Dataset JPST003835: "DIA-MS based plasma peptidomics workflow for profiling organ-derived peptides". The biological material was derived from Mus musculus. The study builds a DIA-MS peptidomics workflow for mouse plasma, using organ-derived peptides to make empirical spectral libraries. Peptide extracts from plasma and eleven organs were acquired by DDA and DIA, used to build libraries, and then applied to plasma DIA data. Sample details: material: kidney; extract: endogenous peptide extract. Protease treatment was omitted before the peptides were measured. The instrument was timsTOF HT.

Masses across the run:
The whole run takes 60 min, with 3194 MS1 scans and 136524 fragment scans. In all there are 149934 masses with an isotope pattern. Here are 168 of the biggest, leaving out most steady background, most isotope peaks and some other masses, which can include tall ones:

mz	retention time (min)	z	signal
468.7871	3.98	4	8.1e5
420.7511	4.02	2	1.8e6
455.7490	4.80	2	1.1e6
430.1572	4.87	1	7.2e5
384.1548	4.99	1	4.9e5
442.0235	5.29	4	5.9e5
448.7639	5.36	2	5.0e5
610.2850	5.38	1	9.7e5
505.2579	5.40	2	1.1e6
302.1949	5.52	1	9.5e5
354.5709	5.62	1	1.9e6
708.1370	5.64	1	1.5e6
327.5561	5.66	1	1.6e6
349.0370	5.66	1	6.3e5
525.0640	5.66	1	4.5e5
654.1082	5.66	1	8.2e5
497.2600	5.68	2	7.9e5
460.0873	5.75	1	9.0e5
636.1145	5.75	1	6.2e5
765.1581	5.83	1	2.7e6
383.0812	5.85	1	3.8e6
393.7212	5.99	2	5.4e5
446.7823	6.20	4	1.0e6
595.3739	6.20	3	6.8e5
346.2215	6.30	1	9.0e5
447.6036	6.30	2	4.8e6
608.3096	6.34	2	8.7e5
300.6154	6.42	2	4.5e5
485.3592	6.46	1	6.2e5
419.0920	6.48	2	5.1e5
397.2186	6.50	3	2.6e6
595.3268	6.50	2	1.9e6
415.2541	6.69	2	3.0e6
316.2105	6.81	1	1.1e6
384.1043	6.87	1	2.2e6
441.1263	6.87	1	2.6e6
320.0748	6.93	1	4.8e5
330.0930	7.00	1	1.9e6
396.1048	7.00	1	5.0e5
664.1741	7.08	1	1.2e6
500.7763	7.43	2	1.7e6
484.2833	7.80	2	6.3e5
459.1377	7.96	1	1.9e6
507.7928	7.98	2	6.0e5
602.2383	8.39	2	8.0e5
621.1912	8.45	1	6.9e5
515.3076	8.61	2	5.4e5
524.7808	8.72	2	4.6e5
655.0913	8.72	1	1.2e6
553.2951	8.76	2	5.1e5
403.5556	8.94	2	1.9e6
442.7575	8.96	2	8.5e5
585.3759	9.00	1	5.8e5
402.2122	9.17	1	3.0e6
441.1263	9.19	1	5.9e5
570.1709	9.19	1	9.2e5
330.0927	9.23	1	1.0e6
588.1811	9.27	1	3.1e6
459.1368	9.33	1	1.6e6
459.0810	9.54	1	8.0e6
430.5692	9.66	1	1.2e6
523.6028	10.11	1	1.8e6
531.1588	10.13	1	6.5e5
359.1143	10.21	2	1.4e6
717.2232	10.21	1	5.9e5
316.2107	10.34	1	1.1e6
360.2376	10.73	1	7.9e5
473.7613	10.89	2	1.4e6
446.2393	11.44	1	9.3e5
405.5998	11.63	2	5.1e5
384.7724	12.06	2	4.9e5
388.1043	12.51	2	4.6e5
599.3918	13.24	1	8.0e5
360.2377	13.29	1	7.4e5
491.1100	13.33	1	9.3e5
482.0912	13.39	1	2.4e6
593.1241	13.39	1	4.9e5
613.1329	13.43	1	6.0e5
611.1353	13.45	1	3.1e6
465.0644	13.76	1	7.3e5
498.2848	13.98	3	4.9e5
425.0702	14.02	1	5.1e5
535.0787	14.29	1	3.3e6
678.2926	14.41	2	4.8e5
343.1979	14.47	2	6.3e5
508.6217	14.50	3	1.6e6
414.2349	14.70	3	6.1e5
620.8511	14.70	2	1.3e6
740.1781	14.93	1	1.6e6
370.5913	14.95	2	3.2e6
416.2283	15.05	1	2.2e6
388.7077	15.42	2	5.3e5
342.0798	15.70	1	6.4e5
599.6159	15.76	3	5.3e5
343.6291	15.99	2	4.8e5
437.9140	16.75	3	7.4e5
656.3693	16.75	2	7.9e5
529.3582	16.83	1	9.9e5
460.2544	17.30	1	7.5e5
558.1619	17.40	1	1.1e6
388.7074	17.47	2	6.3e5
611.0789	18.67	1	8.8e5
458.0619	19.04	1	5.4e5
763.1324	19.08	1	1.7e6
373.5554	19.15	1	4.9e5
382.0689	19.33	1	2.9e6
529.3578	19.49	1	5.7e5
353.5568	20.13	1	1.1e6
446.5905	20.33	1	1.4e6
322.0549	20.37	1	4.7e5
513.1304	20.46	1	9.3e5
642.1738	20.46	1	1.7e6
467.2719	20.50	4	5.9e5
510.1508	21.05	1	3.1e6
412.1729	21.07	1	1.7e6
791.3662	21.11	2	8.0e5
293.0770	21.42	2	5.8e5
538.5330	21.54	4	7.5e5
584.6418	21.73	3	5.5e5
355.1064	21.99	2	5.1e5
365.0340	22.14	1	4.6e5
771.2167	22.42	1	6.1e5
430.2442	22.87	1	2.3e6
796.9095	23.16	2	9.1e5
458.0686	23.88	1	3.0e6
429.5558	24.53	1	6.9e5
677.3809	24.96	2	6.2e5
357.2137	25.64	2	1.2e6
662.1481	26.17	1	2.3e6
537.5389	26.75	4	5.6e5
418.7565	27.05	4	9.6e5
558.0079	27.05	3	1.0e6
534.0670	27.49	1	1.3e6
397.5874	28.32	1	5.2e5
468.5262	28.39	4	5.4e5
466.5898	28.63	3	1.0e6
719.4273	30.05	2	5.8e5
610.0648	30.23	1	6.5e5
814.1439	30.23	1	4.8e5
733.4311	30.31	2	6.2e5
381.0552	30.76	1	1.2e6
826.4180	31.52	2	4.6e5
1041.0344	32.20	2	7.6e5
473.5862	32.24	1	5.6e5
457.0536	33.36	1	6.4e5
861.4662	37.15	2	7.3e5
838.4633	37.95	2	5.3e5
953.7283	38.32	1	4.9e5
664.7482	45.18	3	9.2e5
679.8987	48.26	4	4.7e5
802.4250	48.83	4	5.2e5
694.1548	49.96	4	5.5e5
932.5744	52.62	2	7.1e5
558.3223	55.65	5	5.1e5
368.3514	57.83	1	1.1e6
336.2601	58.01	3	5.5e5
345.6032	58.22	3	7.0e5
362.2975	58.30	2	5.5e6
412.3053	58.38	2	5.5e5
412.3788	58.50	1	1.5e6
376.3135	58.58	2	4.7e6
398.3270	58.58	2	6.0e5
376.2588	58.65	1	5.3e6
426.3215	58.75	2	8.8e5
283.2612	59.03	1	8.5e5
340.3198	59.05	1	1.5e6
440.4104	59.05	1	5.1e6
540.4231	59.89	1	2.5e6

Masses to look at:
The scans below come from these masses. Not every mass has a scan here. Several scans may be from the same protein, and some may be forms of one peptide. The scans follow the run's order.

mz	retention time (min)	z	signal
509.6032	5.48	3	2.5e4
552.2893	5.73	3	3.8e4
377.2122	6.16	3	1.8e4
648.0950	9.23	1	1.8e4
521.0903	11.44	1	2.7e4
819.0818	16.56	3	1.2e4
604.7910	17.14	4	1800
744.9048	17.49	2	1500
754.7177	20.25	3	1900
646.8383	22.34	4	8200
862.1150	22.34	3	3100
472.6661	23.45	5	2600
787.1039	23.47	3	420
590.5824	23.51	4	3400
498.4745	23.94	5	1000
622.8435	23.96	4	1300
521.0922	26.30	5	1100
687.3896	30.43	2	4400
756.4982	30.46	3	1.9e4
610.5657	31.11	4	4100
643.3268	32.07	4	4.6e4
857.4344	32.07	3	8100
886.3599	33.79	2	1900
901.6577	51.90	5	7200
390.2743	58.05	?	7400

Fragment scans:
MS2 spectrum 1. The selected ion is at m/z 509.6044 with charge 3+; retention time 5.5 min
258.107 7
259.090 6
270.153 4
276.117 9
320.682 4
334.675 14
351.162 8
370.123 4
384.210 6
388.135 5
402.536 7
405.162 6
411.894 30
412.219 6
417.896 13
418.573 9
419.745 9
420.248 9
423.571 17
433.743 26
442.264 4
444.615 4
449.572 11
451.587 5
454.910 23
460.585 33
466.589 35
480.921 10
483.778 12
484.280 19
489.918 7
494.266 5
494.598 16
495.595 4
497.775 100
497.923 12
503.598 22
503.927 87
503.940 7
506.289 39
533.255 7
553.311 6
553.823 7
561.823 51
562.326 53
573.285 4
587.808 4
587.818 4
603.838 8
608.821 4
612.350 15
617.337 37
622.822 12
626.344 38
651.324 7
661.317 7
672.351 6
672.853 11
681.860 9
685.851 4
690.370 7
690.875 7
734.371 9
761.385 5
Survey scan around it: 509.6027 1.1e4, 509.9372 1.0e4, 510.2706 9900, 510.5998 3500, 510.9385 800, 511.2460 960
Peptide: RPREEVVQKEQE 0.99
Assignments:
mz,ion
258.11,y2-H2O
259.09,y2-NH3
270.15,b4++
276.12,y2
334.68,b5++
384.21,b6++
388.14,y3-NH3
405.16,y3
433.74,b7++
497.78,b8++
503.60,precursor-H2O+++
503.93,precursor-NH3+++
533.26,y4
553.31,b9-NH3++
561.82,b9++
562.33,b9++ isotope
617.34,b10-H2O++
626.34,b10++
651.32,b5-NH3
661.32,y5
681.86,b11-NH3++
685.85,y11++
690.37,b11++
690.88,b11++ isotope

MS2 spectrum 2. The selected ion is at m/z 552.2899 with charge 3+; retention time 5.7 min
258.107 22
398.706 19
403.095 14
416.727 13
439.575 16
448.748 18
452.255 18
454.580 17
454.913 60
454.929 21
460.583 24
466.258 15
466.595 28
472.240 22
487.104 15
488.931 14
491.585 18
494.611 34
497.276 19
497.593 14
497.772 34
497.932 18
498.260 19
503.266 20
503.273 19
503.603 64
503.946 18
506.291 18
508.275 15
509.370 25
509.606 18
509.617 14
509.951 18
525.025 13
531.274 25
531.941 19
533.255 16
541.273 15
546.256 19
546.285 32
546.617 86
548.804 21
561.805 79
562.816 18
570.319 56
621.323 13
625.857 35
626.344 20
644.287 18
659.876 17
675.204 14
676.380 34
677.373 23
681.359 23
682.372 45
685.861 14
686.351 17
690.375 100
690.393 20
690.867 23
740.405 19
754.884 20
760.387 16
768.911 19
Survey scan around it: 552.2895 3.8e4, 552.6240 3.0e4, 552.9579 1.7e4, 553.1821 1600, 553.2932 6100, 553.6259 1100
Compared with scan 1, this peptide measures about 128.06 Da heavier. Shared peaks include scan 1's y4 and y11++. Shifted by that mass, divided by the ion's charge: that scan's b5++ to 398.71 (b7++ here), b7++ to 497.77 (b9++ here), b8++ to 561.81 (b10++ here), b9++ to 625.86 (b11++ here), b10++ to 690.38 (b12++ here).
Peptide: GARPREEVVQKEQE 0.99
Assignments:
mz,ion
258.11,y2-H2O
398.71,b7++
497.77,b9++
509.61,y12+++
533.26,y4
546.29,precursor-H2O+++
546.62,precursor-NH3+++
561.81,b10++
625.86,b11++
644.29,y5-NH3
681.36,b12-H2O++
685.86,y11++
690.38,b12++
754.88,y12-H2O++
760.39,y6

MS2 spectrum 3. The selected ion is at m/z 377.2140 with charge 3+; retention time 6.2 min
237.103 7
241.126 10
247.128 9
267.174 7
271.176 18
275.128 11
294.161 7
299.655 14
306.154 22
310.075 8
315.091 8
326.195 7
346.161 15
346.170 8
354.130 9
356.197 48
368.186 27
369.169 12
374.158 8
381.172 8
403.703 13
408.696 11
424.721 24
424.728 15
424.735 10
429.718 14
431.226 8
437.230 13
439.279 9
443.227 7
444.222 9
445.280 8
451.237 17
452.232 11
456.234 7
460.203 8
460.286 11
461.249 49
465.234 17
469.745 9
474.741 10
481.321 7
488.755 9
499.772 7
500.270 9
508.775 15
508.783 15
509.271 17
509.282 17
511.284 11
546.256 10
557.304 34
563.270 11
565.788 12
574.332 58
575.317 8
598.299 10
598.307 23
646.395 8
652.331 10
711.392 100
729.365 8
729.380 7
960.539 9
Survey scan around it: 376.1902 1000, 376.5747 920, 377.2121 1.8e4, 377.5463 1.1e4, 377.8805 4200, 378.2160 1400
Peptide: LPAHHNATRL 0.99
Assignments:
mz,ion
271.18,y2-NH3
346.16,AHH internal
356.20,y6++
424.73,y7++
451.24,y8-H2O++
460.20,AHHN internal
460.29,y4
499.77,b9++
500.27,b9++ isotope
508.78,y9++
557.30,y5-NH3
574.33,y5
652.33,b6-H2O
711.39,y6

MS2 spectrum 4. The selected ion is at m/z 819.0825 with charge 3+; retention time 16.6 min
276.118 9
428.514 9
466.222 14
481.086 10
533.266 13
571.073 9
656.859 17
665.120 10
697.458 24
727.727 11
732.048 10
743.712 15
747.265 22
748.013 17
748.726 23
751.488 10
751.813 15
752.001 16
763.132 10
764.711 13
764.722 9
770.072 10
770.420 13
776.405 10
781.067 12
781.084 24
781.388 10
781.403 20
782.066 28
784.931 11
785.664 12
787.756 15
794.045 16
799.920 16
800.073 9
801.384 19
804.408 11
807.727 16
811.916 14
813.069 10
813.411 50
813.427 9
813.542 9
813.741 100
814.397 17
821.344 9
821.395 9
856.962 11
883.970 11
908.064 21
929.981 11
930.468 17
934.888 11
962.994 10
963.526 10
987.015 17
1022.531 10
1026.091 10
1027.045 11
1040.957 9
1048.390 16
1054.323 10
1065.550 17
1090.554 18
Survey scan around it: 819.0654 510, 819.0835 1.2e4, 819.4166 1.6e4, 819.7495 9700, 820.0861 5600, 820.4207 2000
Against scan 1, the neutral mass is about 928.43 Da heavier. Recurring here: scan 1's y2 and y4. Shifted by that mass, divided by the ion's charge: that scan's b10++ to 1090.55 (b20++ here).
Peptide: NPNSAIFGGARPREEVVQKEQE 0.60; else something unlisted 0.40
Assignments:
mz,ion
276.12,y2
533.27,y4
781.07,y21+++
781.40,y21+++ isotope
801.38,b8
813.07,precursor-H2O+++
813.41,precursor-NH3+++
813.74,precursor-NH3+++ isotope
929.98,y16++
1065.55,y19++
1090.55,b20++

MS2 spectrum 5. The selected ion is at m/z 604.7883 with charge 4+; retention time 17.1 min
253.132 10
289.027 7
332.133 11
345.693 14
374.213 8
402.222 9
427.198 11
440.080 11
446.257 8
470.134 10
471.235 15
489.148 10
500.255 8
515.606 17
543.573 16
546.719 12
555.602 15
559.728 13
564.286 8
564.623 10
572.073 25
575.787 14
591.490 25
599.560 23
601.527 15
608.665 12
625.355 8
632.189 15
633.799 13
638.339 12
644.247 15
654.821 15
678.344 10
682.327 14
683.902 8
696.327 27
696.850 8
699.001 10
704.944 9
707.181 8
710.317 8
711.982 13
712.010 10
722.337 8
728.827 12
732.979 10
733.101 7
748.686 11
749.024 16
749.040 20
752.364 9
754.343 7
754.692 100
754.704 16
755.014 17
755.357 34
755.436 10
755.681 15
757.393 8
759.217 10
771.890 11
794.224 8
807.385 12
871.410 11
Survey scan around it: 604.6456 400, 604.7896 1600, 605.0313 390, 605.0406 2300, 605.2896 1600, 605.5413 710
Peptide: GPPLRGSNMDFREPTEEERAQ 0.30; else something unlisted 0.70
Assignments:
mz,ion
374.21,y3
696.33,y11++
722.34,y18+++
754.69,y19+++

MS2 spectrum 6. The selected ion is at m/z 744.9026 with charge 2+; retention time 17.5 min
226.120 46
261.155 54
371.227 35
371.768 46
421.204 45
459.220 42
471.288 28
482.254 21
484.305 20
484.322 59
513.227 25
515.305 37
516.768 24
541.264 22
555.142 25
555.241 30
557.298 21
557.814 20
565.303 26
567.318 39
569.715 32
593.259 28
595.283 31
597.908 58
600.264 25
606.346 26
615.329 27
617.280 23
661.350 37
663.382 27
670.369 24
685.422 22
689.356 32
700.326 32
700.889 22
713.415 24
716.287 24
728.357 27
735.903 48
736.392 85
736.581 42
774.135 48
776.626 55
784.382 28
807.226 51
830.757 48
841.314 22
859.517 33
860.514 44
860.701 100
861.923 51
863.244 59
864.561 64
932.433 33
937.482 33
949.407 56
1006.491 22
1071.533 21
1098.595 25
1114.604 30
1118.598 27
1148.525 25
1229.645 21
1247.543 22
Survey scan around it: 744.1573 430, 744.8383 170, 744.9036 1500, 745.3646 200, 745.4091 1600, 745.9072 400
Peptide: (ac)-SLKIQTSNVTNKN 0.95
Assignments:
mz,ion
261.16,y2
371.23,b3
459.22,y4-NH3
471.29,KIQT internal
484.31,b4
557.30,y5-H2O
557.81,b10++
615.33,y11-NH3++
670.37,b12-NH3++
685.42,a6
689.36,y6
713.42,b6
735.90,precursor-H2O++
736.39,precursor-NH3++
1114.60,b10
1229.65,y11-NH3

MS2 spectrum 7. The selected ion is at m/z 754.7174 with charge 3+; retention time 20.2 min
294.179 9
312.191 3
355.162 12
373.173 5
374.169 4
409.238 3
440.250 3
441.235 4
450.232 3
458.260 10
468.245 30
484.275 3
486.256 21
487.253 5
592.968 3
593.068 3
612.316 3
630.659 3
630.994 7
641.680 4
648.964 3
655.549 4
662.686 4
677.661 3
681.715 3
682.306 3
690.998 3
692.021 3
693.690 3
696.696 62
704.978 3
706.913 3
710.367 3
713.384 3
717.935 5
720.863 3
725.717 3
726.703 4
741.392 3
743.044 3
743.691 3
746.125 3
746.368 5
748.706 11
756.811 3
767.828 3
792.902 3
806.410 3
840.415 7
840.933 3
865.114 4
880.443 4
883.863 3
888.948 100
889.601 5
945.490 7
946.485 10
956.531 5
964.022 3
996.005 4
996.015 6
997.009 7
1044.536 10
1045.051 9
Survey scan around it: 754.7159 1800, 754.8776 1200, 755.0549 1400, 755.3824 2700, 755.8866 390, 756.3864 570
Peptide: SSPTLPSSSLSHDRAVSSKATF 0.60; else something unlisted 0.40
Assignments:
mz,ion
294.18,PTL-H2O internal
312.19,PTL internal
355.16,b4-H2O
373.17,b4
458.26,a5
468.25,b5-H2O
486.26,b5
696.70,y20+++
748.71,precursor-H2O+++
840.42,y16++
880.44,y17-NH3++
888.95,y17++
945.49,y18++
996.02,y19++

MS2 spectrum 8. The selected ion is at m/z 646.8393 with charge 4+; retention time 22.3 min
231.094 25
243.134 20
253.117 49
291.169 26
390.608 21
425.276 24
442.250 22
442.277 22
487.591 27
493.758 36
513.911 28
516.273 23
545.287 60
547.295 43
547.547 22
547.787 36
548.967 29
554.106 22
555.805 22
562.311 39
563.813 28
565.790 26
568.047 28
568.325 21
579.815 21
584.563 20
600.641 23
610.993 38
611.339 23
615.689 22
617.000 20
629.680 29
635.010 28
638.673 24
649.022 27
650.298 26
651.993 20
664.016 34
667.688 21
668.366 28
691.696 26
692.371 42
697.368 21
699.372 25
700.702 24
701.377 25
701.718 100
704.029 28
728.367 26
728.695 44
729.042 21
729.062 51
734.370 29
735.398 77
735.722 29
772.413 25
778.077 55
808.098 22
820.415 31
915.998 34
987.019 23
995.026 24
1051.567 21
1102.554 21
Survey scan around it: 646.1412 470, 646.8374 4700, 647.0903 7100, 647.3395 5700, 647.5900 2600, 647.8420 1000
Peptide: KGQKVGEFSGANKEKLEASITEYA 0.90
Assignments:
mz,ion
253.12,y2
291.17,b6-NH3++
442.28,b4
487.59,b14+++
545.29,b11++
610.99,b17+++
701.38,b20+++
778.08,b22+++
916.00,b17++
995.03,b19++
1051.57,b20++

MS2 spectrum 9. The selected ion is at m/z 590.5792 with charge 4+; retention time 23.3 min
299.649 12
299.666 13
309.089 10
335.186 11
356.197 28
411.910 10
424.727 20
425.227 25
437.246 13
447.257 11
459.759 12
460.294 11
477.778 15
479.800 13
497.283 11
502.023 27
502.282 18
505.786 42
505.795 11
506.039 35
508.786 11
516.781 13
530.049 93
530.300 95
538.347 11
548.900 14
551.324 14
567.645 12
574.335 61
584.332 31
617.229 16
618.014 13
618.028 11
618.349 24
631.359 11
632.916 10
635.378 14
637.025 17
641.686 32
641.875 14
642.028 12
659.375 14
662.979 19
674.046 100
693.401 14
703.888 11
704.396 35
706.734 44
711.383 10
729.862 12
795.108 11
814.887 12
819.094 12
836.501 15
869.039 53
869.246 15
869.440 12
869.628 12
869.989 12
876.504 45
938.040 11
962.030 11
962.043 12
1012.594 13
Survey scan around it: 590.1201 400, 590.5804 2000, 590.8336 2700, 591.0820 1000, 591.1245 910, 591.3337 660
Relative to scan 3, this peptide measures about 1229.67 Da heavier. The peaks in common include scan 3's y4, y5, y6, y6++ and y7++.
Peptide: ELPPATPSPRLALPAHHNATRL 0.90
Assignments:
mz,ion
356.20,y6++
424.73,y7++
437.25,b4
460.29,y4
505.79,y19++++
506.04,y19++++ isotope
530.05,y20++++
530.30,y20++++ isotope
574.34,y5
584.33,y16+++
618.01,y17+++
618.35,y17+++ isotope
641.69,y18+++
674.05,y19+++
711.38,y6
962.04,y18++

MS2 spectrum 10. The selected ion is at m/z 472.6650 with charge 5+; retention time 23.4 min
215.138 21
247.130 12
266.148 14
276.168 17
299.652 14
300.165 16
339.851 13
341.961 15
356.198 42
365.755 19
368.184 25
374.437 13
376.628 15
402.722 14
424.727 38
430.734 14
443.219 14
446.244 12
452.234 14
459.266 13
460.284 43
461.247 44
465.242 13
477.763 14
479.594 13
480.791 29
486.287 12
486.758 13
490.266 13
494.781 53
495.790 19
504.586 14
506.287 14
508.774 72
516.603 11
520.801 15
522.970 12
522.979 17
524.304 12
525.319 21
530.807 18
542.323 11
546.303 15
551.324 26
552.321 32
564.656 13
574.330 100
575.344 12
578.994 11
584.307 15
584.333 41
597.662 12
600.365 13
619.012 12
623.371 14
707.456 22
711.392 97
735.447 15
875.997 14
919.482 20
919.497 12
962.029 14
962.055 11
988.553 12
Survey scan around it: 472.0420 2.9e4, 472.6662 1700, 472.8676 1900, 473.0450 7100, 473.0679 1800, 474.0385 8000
The same neutral mass as scan 9, in a different charge state and at about the same time. The peaks in common include scan 9's y4, y5, y6, y6++, y7++, y16+++ and y18++.
Peptide: ELPPATPSPRLALPAHHNATRL 0.90
Assignments:
mz,ion
215.14,a2
266.15,PPA internal
356.20,y6++
424.73,y7++
460.28,y4
490.27,b5-H2O
508.77,y9++
522.97,y14+++
574.33,y5
584.33,y16+++
711.39,y6
876.00,y16++
919.48,y8
962.03,y18++

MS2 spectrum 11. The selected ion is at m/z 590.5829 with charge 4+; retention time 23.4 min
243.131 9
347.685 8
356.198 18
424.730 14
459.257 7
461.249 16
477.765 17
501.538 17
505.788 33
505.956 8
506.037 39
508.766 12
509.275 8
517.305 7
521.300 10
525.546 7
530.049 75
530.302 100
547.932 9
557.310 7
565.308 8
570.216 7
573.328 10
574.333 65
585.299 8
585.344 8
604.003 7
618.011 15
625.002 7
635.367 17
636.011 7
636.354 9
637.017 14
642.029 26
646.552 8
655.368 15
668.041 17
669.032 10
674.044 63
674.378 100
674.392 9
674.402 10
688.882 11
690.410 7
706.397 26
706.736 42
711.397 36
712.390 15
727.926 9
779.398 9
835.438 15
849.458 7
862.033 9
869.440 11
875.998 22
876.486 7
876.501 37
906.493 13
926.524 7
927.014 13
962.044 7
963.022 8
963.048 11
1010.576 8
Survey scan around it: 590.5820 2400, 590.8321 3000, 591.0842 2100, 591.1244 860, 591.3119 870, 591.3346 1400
Same neutral mass as scan 10, in a different charge state and at about the same time. The peaks in common include that scan's y5, y6, y6++, y7++, y9++, y16++ and y18++.
Peptide: ELPPATPSPRLALPAHHNATRL 0.90
Assignments:
mz,ion
243.13,b2
347.69,y6-NH3++
356.20,y6++
424.73,y7++
505.79,y19++++
506.04,y19++++ isotope
508.77,y9++
530.05,y20++++
530.30,y20++++ isotope
557.31,y5-NH3
565.31,y10++
574.33,y5
618.01,y17+++
674.04,y19+++
674.38,y19+++ isotope
706.40,y20+++
706.74,y20+++ isotope
711.40,y6
712.39,b14-NH3++
876.00,y16++
876.50,y16++ isotope
926.52,y17++
962.04,y18++
1010.58,y19++

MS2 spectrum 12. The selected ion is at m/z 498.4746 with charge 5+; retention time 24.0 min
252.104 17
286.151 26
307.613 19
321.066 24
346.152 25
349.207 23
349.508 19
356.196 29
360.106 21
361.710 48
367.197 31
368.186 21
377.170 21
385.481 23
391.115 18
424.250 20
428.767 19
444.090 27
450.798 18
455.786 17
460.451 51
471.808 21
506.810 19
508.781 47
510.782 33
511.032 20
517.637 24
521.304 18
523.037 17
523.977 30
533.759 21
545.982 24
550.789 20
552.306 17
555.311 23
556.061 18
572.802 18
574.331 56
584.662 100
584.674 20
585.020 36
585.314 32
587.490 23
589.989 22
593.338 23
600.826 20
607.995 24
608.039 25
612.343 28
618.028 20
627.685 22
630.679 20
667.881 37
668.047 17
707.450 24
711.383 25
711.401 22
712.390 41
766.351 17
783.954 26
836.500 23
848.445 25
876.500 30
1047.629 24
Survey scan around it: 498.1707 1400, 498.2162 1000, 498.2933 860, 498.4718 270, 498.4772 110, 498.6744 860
Compared with scan 11, the neutral mass is about 129.03 Da heavier. Shared peaks include that scan's y5, y6 and y6++.
Peptide: EELPPATPSPRLALPAHHNATRL 0.90
Assignments:
mz,ion
356.20,y6++
508.78,y9++
574.33,y5
600.83,y11++
711.38,y6
783.95,y14++
848.45,y7

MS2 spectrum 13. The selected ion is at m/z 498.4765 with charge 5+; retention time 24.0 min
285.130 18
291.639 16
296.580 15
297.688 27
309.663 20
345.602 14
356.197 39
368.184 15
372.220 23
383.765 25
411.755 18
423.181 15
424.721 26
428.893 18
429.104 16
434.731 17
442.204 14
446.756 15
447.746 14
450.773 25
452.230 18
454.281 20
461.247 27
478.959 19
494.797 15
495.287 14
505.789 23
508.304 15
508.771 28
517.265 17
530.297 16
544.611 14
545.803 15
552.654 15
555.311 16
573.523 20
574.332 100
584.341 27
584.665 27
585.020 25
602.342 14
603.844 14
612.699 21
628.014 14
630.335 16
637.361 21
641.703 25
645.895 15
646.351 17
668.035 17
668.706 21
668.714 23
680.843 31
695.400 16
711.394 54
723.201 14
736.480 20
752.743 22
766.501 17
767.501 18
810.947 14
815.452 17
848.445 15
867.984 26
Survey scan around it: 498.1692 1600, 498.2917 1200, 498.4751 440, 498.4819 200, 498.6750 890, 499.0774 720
Same precursor as scan 12 and at about the same time. Recurring here: scan 12's y5, y6, y6++, y7 and y9++.
Peptide: EELPPATPSPRLALPAHHNATRL 0.90
Assignments:
mz,ion
356.20,y6++
372.22,y3-NH3
424.72,y7++
508.77,y9++
574.33,y5
584.34,y16+++
641.70,y18+++
711.39,y6
848.45,y7

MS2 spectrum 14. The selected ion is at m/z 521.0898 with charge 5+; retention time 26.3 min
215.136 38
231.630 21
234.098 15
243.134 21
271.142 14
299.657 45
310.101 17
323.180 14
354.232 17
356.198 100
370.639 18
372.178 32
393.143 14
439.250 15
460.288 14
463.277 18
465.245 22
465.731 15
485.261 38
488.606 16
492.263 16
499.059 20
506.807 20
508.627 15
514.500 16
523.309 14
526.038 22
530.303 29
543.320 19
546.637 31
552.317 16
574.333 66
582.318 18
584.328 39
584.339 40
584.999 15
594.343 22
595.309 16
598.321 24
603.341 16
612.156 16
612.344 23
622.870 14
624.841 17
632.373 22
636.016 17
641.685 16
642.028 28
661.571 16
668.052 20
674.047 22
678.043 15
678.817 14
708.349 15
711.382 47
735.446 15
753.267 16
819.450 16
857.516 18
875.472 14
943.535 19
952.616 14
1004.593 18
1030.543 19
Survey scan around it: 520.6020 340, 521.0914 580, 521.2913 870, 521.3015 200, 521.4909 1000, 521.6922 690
Against scan 13, the neutral mass is about 113.07 Da heavier. The peaks in common include scan 13's y5, y6, y6++ and y16+++.
Peptide: LEELPPATPSPRLALPAHHNATRL 0.90
Assignments:
mz,ion
215.14,a2
243.13,b2
356.20,y6++
372.18,b3
460.29,y4
485.26,b4
574.33,y5
582.32,b5
584.33,y16+++
641.69,y18+++
674.05,y19+++
711.38,y6

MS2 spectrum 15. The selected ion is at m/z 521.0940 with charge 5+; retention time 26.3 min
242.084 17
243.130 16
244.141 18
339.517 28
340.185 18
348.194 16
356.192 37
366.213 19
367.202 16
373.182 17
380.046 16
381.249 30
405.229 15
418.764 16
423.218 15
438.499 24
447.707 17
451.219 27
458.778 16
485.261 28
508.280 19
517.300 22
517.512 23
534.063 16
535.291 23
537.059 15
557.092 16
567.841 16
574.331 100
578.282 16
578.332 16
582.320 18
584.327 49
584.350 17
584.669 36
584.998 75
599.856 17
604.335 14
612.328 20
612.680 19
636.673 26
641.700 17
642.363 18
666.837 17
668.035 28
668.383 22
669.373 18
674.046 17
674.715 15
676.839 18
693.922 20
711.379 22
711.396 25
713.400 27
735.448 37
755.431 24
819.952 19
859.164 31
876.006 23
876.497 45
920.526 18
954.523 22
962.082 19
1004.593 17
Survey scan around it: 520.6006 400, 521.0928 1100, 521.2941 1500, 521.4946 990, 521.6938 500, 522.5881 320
The same precursor as scan 14 and at about the same time. The peaks in common include scan 14's b4, b5, y5, y6, y6++, y16+++, y18+++ and y19+++.
Peptide: LEELPPATPSPRLALPAHHNATRL 0.90
Assignments:
mz,ion
243.13,b2
339.52,y9+++
340.19,ELP internal
356.19,y6++
485.26,b4
574.33,y5
582.32,b5
584.33,y16+++
641.70,y18+++
674.05,y19+++
711.40,y6
876.01,y16++

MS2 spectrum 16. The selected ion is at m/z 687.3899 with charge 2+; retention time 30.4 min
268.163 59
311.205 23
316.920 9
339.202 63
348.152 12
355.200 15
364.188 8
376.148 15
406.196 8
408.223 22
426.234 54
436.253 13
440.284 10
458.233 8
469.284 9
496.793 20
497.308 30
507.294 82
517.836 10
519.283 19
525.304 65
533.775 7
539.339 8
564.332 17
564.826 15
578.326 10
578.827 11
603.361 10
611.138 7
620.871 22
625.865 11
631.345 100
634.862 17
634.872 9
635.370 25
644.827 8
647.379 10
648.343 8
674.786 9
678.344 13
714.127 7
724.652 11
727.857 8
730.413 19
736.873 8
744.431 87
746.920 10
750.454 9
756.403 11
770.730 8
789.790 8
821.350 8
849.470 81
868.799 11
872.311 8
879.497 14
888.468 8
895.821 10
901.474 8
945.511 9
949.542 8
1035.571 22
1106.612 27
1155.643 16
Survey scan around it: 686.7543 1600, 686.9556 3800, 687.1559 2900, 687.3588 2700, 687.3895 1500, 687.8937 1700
Peptide: PAVASVPKELYLS 0.99
Assignments:
mz,ion
268.16,b3
311.21,a4
339.20,b4
355.20,PKE internal
364.19,y3-H2O
406.20,ELY internal
408.22,b5-H2O
426.23,b5
496.79,b10++
497.31,a6
507.29,b6-H2O
519.28,ELYL internal
525.30,b6
578.33,b11++
578.83,b11++ isotope
625.87,b12-H2O++
631.35,PKELY internal
634.86,b12++
744.43,PKELYL internal
750.45,b8
849.47,y7
879.50,b9
1035.57,y9
1106.61,y10
1155.64,b11

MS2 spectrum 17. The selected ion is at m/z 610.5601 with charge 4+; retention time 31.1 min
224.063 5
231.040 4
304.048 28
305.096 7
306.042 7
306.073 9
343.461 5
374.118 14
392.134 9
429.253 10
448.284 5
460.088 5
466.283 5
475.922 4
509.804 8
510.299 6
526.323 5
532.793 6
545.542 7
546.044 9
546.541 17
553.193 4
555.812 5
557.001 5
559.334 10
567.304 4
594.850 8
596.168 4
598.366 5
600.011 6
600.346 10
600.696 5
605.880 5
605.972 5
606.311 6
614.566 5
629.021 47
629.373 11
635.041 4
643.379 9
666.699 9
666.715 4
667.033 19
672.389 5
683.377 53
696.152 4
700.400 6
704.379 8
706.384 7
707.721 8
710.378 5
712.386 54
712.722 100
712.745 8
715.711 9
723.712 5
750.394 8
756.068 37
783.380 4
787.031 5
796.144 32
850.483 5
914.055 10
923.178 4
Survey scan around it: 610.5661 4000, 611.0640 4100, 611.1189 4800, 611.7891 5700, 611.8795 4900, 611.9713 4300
Peptide: (ac)-MMSYSERLGGPAVSPLPVRGRH 0.90
Assignments:
mz,ion
305.10,b2
374.12,b3-H2O
392.13,b3
429.25,y12+++
466.28,y8++
509.80,y9++
557.00,y16+++
559.33,y10++
567.30,y21++++
594.85,y11++
600.01,y17+++
600.35,y17+++ isotope
606.31,precursor-NH3++++
629.02,y18+++
643.38,y12++
683.38,y19+++
700.40,y14++
712.39,y20+++
712.72,y20+++ isotope
756.07,y21+++

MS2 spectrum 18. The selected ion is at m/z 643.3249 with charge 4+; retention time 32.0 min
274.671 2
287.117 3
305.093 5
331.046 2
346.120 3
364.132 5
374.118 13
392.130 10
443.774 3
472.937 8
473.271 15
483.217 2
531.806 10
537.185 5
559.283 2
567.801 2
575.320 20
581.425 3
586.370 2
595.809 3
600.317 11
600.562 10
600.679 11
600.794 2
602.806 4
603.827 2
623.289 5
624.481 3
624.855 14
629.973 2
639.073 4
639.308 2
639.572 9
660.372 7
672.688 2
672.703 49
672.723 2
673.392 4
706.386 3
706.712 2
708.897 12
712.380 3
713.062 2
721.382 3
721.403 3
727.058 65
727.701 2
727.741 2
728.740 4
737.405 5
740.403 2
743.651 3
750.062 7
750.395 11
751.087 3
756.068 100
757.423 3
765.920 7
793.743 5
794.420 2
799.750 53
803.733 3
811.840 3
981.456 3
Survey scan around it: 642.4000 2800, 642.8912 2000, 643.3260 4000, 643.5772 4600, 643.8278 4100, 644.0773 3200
Relative to scan 17, this peptide measures about 131.06 Da heavier. The peaks in common include that scan's b3. Moved by the same mass, divided by the ion's charge: scan 17's y8++ to 531.81 (y9++ here), y10++ to 624.86 (y11++ here), y11++ to 660.37 (y12++ here), y12++ to 708.90 (y13++ here), y12+++ to 472.94 (y13+++ here).
Peptide: (ac)-MMSYSERLGGPAVSPLPVRGRHM 0.99
Assignments:
mz,ion
287.12,y2
364.13,a3
374.12,b3-H2O
392.13,b3
472.94,y13+++
473.27,y13+++ isotope
483.22,y4-NH3
531.81,y9++
537.19,b4-H2O
575.32,y10++
600.68,y17+++
624.86,y11++
639.07,precursor-NH3++++
639.31,y5-NH3
660.37,y12++
672.70,y19+++
708.90,y13++
727.06,y20+++
737.41,y14++
756.07,y21+++
765.92,y15++
799.75,y22+++

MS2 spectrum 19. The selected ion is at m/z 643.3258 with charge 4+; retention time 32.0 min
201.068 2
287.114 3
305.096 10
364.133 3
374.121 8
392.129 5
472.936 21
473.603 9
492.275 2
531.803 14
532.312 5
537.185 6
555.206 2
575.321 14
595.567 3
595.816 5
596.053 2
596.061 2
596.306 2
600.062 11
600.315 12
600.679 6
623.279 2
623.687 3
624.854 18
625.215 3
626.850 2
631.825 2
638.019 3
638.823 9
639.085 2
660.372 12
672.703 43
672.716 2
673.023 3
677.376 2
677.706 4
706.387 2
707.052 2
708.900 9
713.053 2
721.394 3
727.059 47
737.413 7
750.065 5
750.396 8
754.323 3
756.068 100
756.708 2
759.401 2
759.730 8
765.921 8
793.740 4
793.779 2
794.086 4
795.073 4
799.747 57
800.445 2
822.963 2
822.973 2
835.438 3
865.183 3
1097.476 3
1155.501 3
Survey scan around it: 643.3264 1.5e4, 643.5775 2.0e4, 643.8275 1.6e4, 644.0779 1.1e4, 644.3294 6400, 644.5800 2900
Same precursor as scan 18 and at about the same time. Recurring here: that scan's y13+++, y14++, y15++, y17+++, y19+++, y20+++, y21+++ and y22+++.
Peptide: (ac)-MMSYSERLGGPAVSPLPVRGRHM 0.99
Assignments:
mz,ion
287.11,y2
305.10,b2
364.13,a3
374.12,b3-H2O
392.13,b3
472.94,y13+++
531.80,y9++
537.19,b4-H2O
575.32,y10++
600.06,y22++++
600.32,y22++++ isotope
600.68,y17+++
624.85,y11++
638.82,precursor-H2O++++
660.37,y12++
672.70,y19+++
708.90,y13++
727.06,y20+++
737.41,y14++
756.07,y21+++
765.92,y15++
799.75,y22+++
835.44,y7-NH3
1097.48,b9

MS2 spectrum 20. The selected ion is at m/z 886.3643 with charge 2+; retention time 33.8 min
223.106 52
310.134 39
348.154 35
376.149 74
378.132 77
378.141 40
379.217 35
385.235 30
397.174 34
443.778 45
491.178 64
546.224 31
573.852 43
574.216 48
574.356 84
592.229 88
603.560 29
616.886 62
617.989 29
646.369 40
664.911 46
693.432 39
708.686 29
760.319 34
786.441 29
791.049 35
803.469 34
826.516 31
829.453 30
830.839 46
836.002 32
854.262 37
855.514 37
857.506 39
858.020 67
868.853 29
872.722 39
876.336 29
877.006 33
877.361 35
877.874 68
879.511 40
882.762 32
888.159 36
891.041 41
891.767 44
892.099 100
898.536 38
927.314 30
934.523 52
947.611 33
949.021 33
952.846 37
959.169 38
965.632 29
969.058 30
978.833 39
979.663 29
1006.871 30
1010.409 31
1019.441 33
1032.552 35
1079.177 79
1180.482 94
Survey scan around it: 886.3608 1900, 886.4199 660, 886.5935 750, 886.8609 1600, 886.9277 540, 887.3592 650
Peptide: (ac)-ADFDTYDDRAYSSFG 0.90
Assignments:
mz,ion
223.11,y2
310.13,y3
348.15,a3
376.15,b3
378.13,DFD internal
397.17,y4
491.18,b4
574.22,b5-H2O
592.23,b5
877.36,precursor-H2O++
1180.48,y10

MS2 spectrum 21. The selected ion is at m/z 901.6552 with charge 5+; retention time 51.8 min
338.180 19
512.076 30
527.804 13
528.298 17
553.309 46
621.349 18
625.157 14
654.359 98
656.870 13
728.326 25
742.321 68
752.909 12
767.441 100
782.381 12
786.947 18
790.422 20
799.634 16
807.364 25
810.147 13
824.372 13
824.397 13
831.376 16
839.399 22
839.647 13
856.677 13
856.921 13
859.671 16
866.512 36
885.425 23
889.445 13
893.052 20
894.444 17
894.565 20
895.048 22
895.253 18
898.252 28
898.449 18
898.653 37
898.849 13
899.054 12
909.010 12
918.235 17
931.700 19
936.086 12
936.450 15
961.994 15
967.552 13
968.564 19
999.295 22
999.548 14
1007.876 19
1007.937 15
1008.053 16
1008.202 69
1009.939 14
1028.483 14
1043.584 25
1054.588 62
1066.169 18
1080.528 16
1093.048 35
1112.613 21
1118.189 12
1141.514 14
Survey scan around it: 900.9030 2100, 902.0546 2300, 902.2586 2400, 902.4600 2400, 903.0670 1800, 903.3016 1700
Peptide: unassigned

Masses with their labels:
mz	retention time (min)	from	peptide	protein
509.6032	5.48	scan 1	RPREEVVQKEQE	Eif4h
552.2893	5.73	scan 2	GARPREEVVQKEQE	Eif4h
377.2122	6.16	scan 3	LPAHHNATRL	Slc34a1
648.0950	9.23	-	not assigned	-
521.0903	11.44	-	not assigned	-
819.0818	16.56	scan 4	NPNSAIFGGARPREEVVQKEQE (uncertain)	Eif4h, if the peptide is right
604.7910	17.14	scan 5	GPPLRGSNMDFREPTEEERAQ (only a guess)	Eif4h, if the peptide is right
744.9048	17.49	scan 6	(ac)-SLKIQTSNVTNKN	Raly
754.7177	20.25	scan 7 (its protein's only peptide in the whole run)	SSPTLPSSSLSHDRAVSSKATF (uncertain)	Lmo7, if the peptide is right (rests on one peptide)
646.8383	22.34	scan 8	KGQKVGEFSGANKEKLEASITEYA	Txn
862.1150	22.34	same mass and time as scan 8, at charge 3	KGQKVGEFSGANKEKLEASITEYA	Txn
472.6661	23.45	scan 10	ELPPATPSPRLALPAHHNATRL	Slc34a1
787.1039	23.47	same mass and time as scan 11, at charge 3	ELPPATPSPRLALPAHHNATRL	Slc34a1
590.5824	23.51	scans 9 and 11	ELPPATPSPRLALPAHHNATRL	Slc34a1
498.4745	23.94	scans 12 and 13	EELPPATPSPRLALPAHHNATRL	Slc34a1
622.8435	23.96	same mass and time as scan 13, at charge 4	EELPPATPSPRLALPAHHNATRL	Slc34a1
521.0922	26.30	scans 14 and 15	LEELPPATPSPRLALPAHHNATRL	Slc34a1
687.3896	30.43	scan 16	PAVASVPKELYLS	Usp8
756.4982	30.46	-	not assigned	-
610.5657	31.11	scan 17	(ac)-MMSYSERLGGPAVSPLPVRGRH	Slc34a1
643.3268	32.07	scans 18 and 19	(ac)-MMSYSERLGGPAVSPLPVRGRHM	Slc34a1
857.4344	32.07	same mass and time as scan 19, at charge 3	(ac)-MMSYSERLGGPAVSPLPVRGRHM	Slc34a1
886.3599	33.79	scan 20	(ac)-ADFDTYDDRAYSSFG	Eif4h
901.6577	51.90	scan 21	not assigned	-
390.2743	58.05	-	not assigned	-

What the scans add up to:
- Scans 1, 2 and 20: 3 peptides of Eukaryotic translation initiation factor 4H (Eif4h, Q9WUK2). These scans cover residues 2-16 and 235-248 of its 248 residues. Scans 4 and 5 may belong here too.
- Scans 3, 9, 10, 11, 12, 13, 14, 15, 17, 18 and 19: 6 peptides of Sodium-dependent phosphate transport protein 2A (Slc34a1, Q60825). These scans cover residues 1-23 and 614-637 of its 637 residues.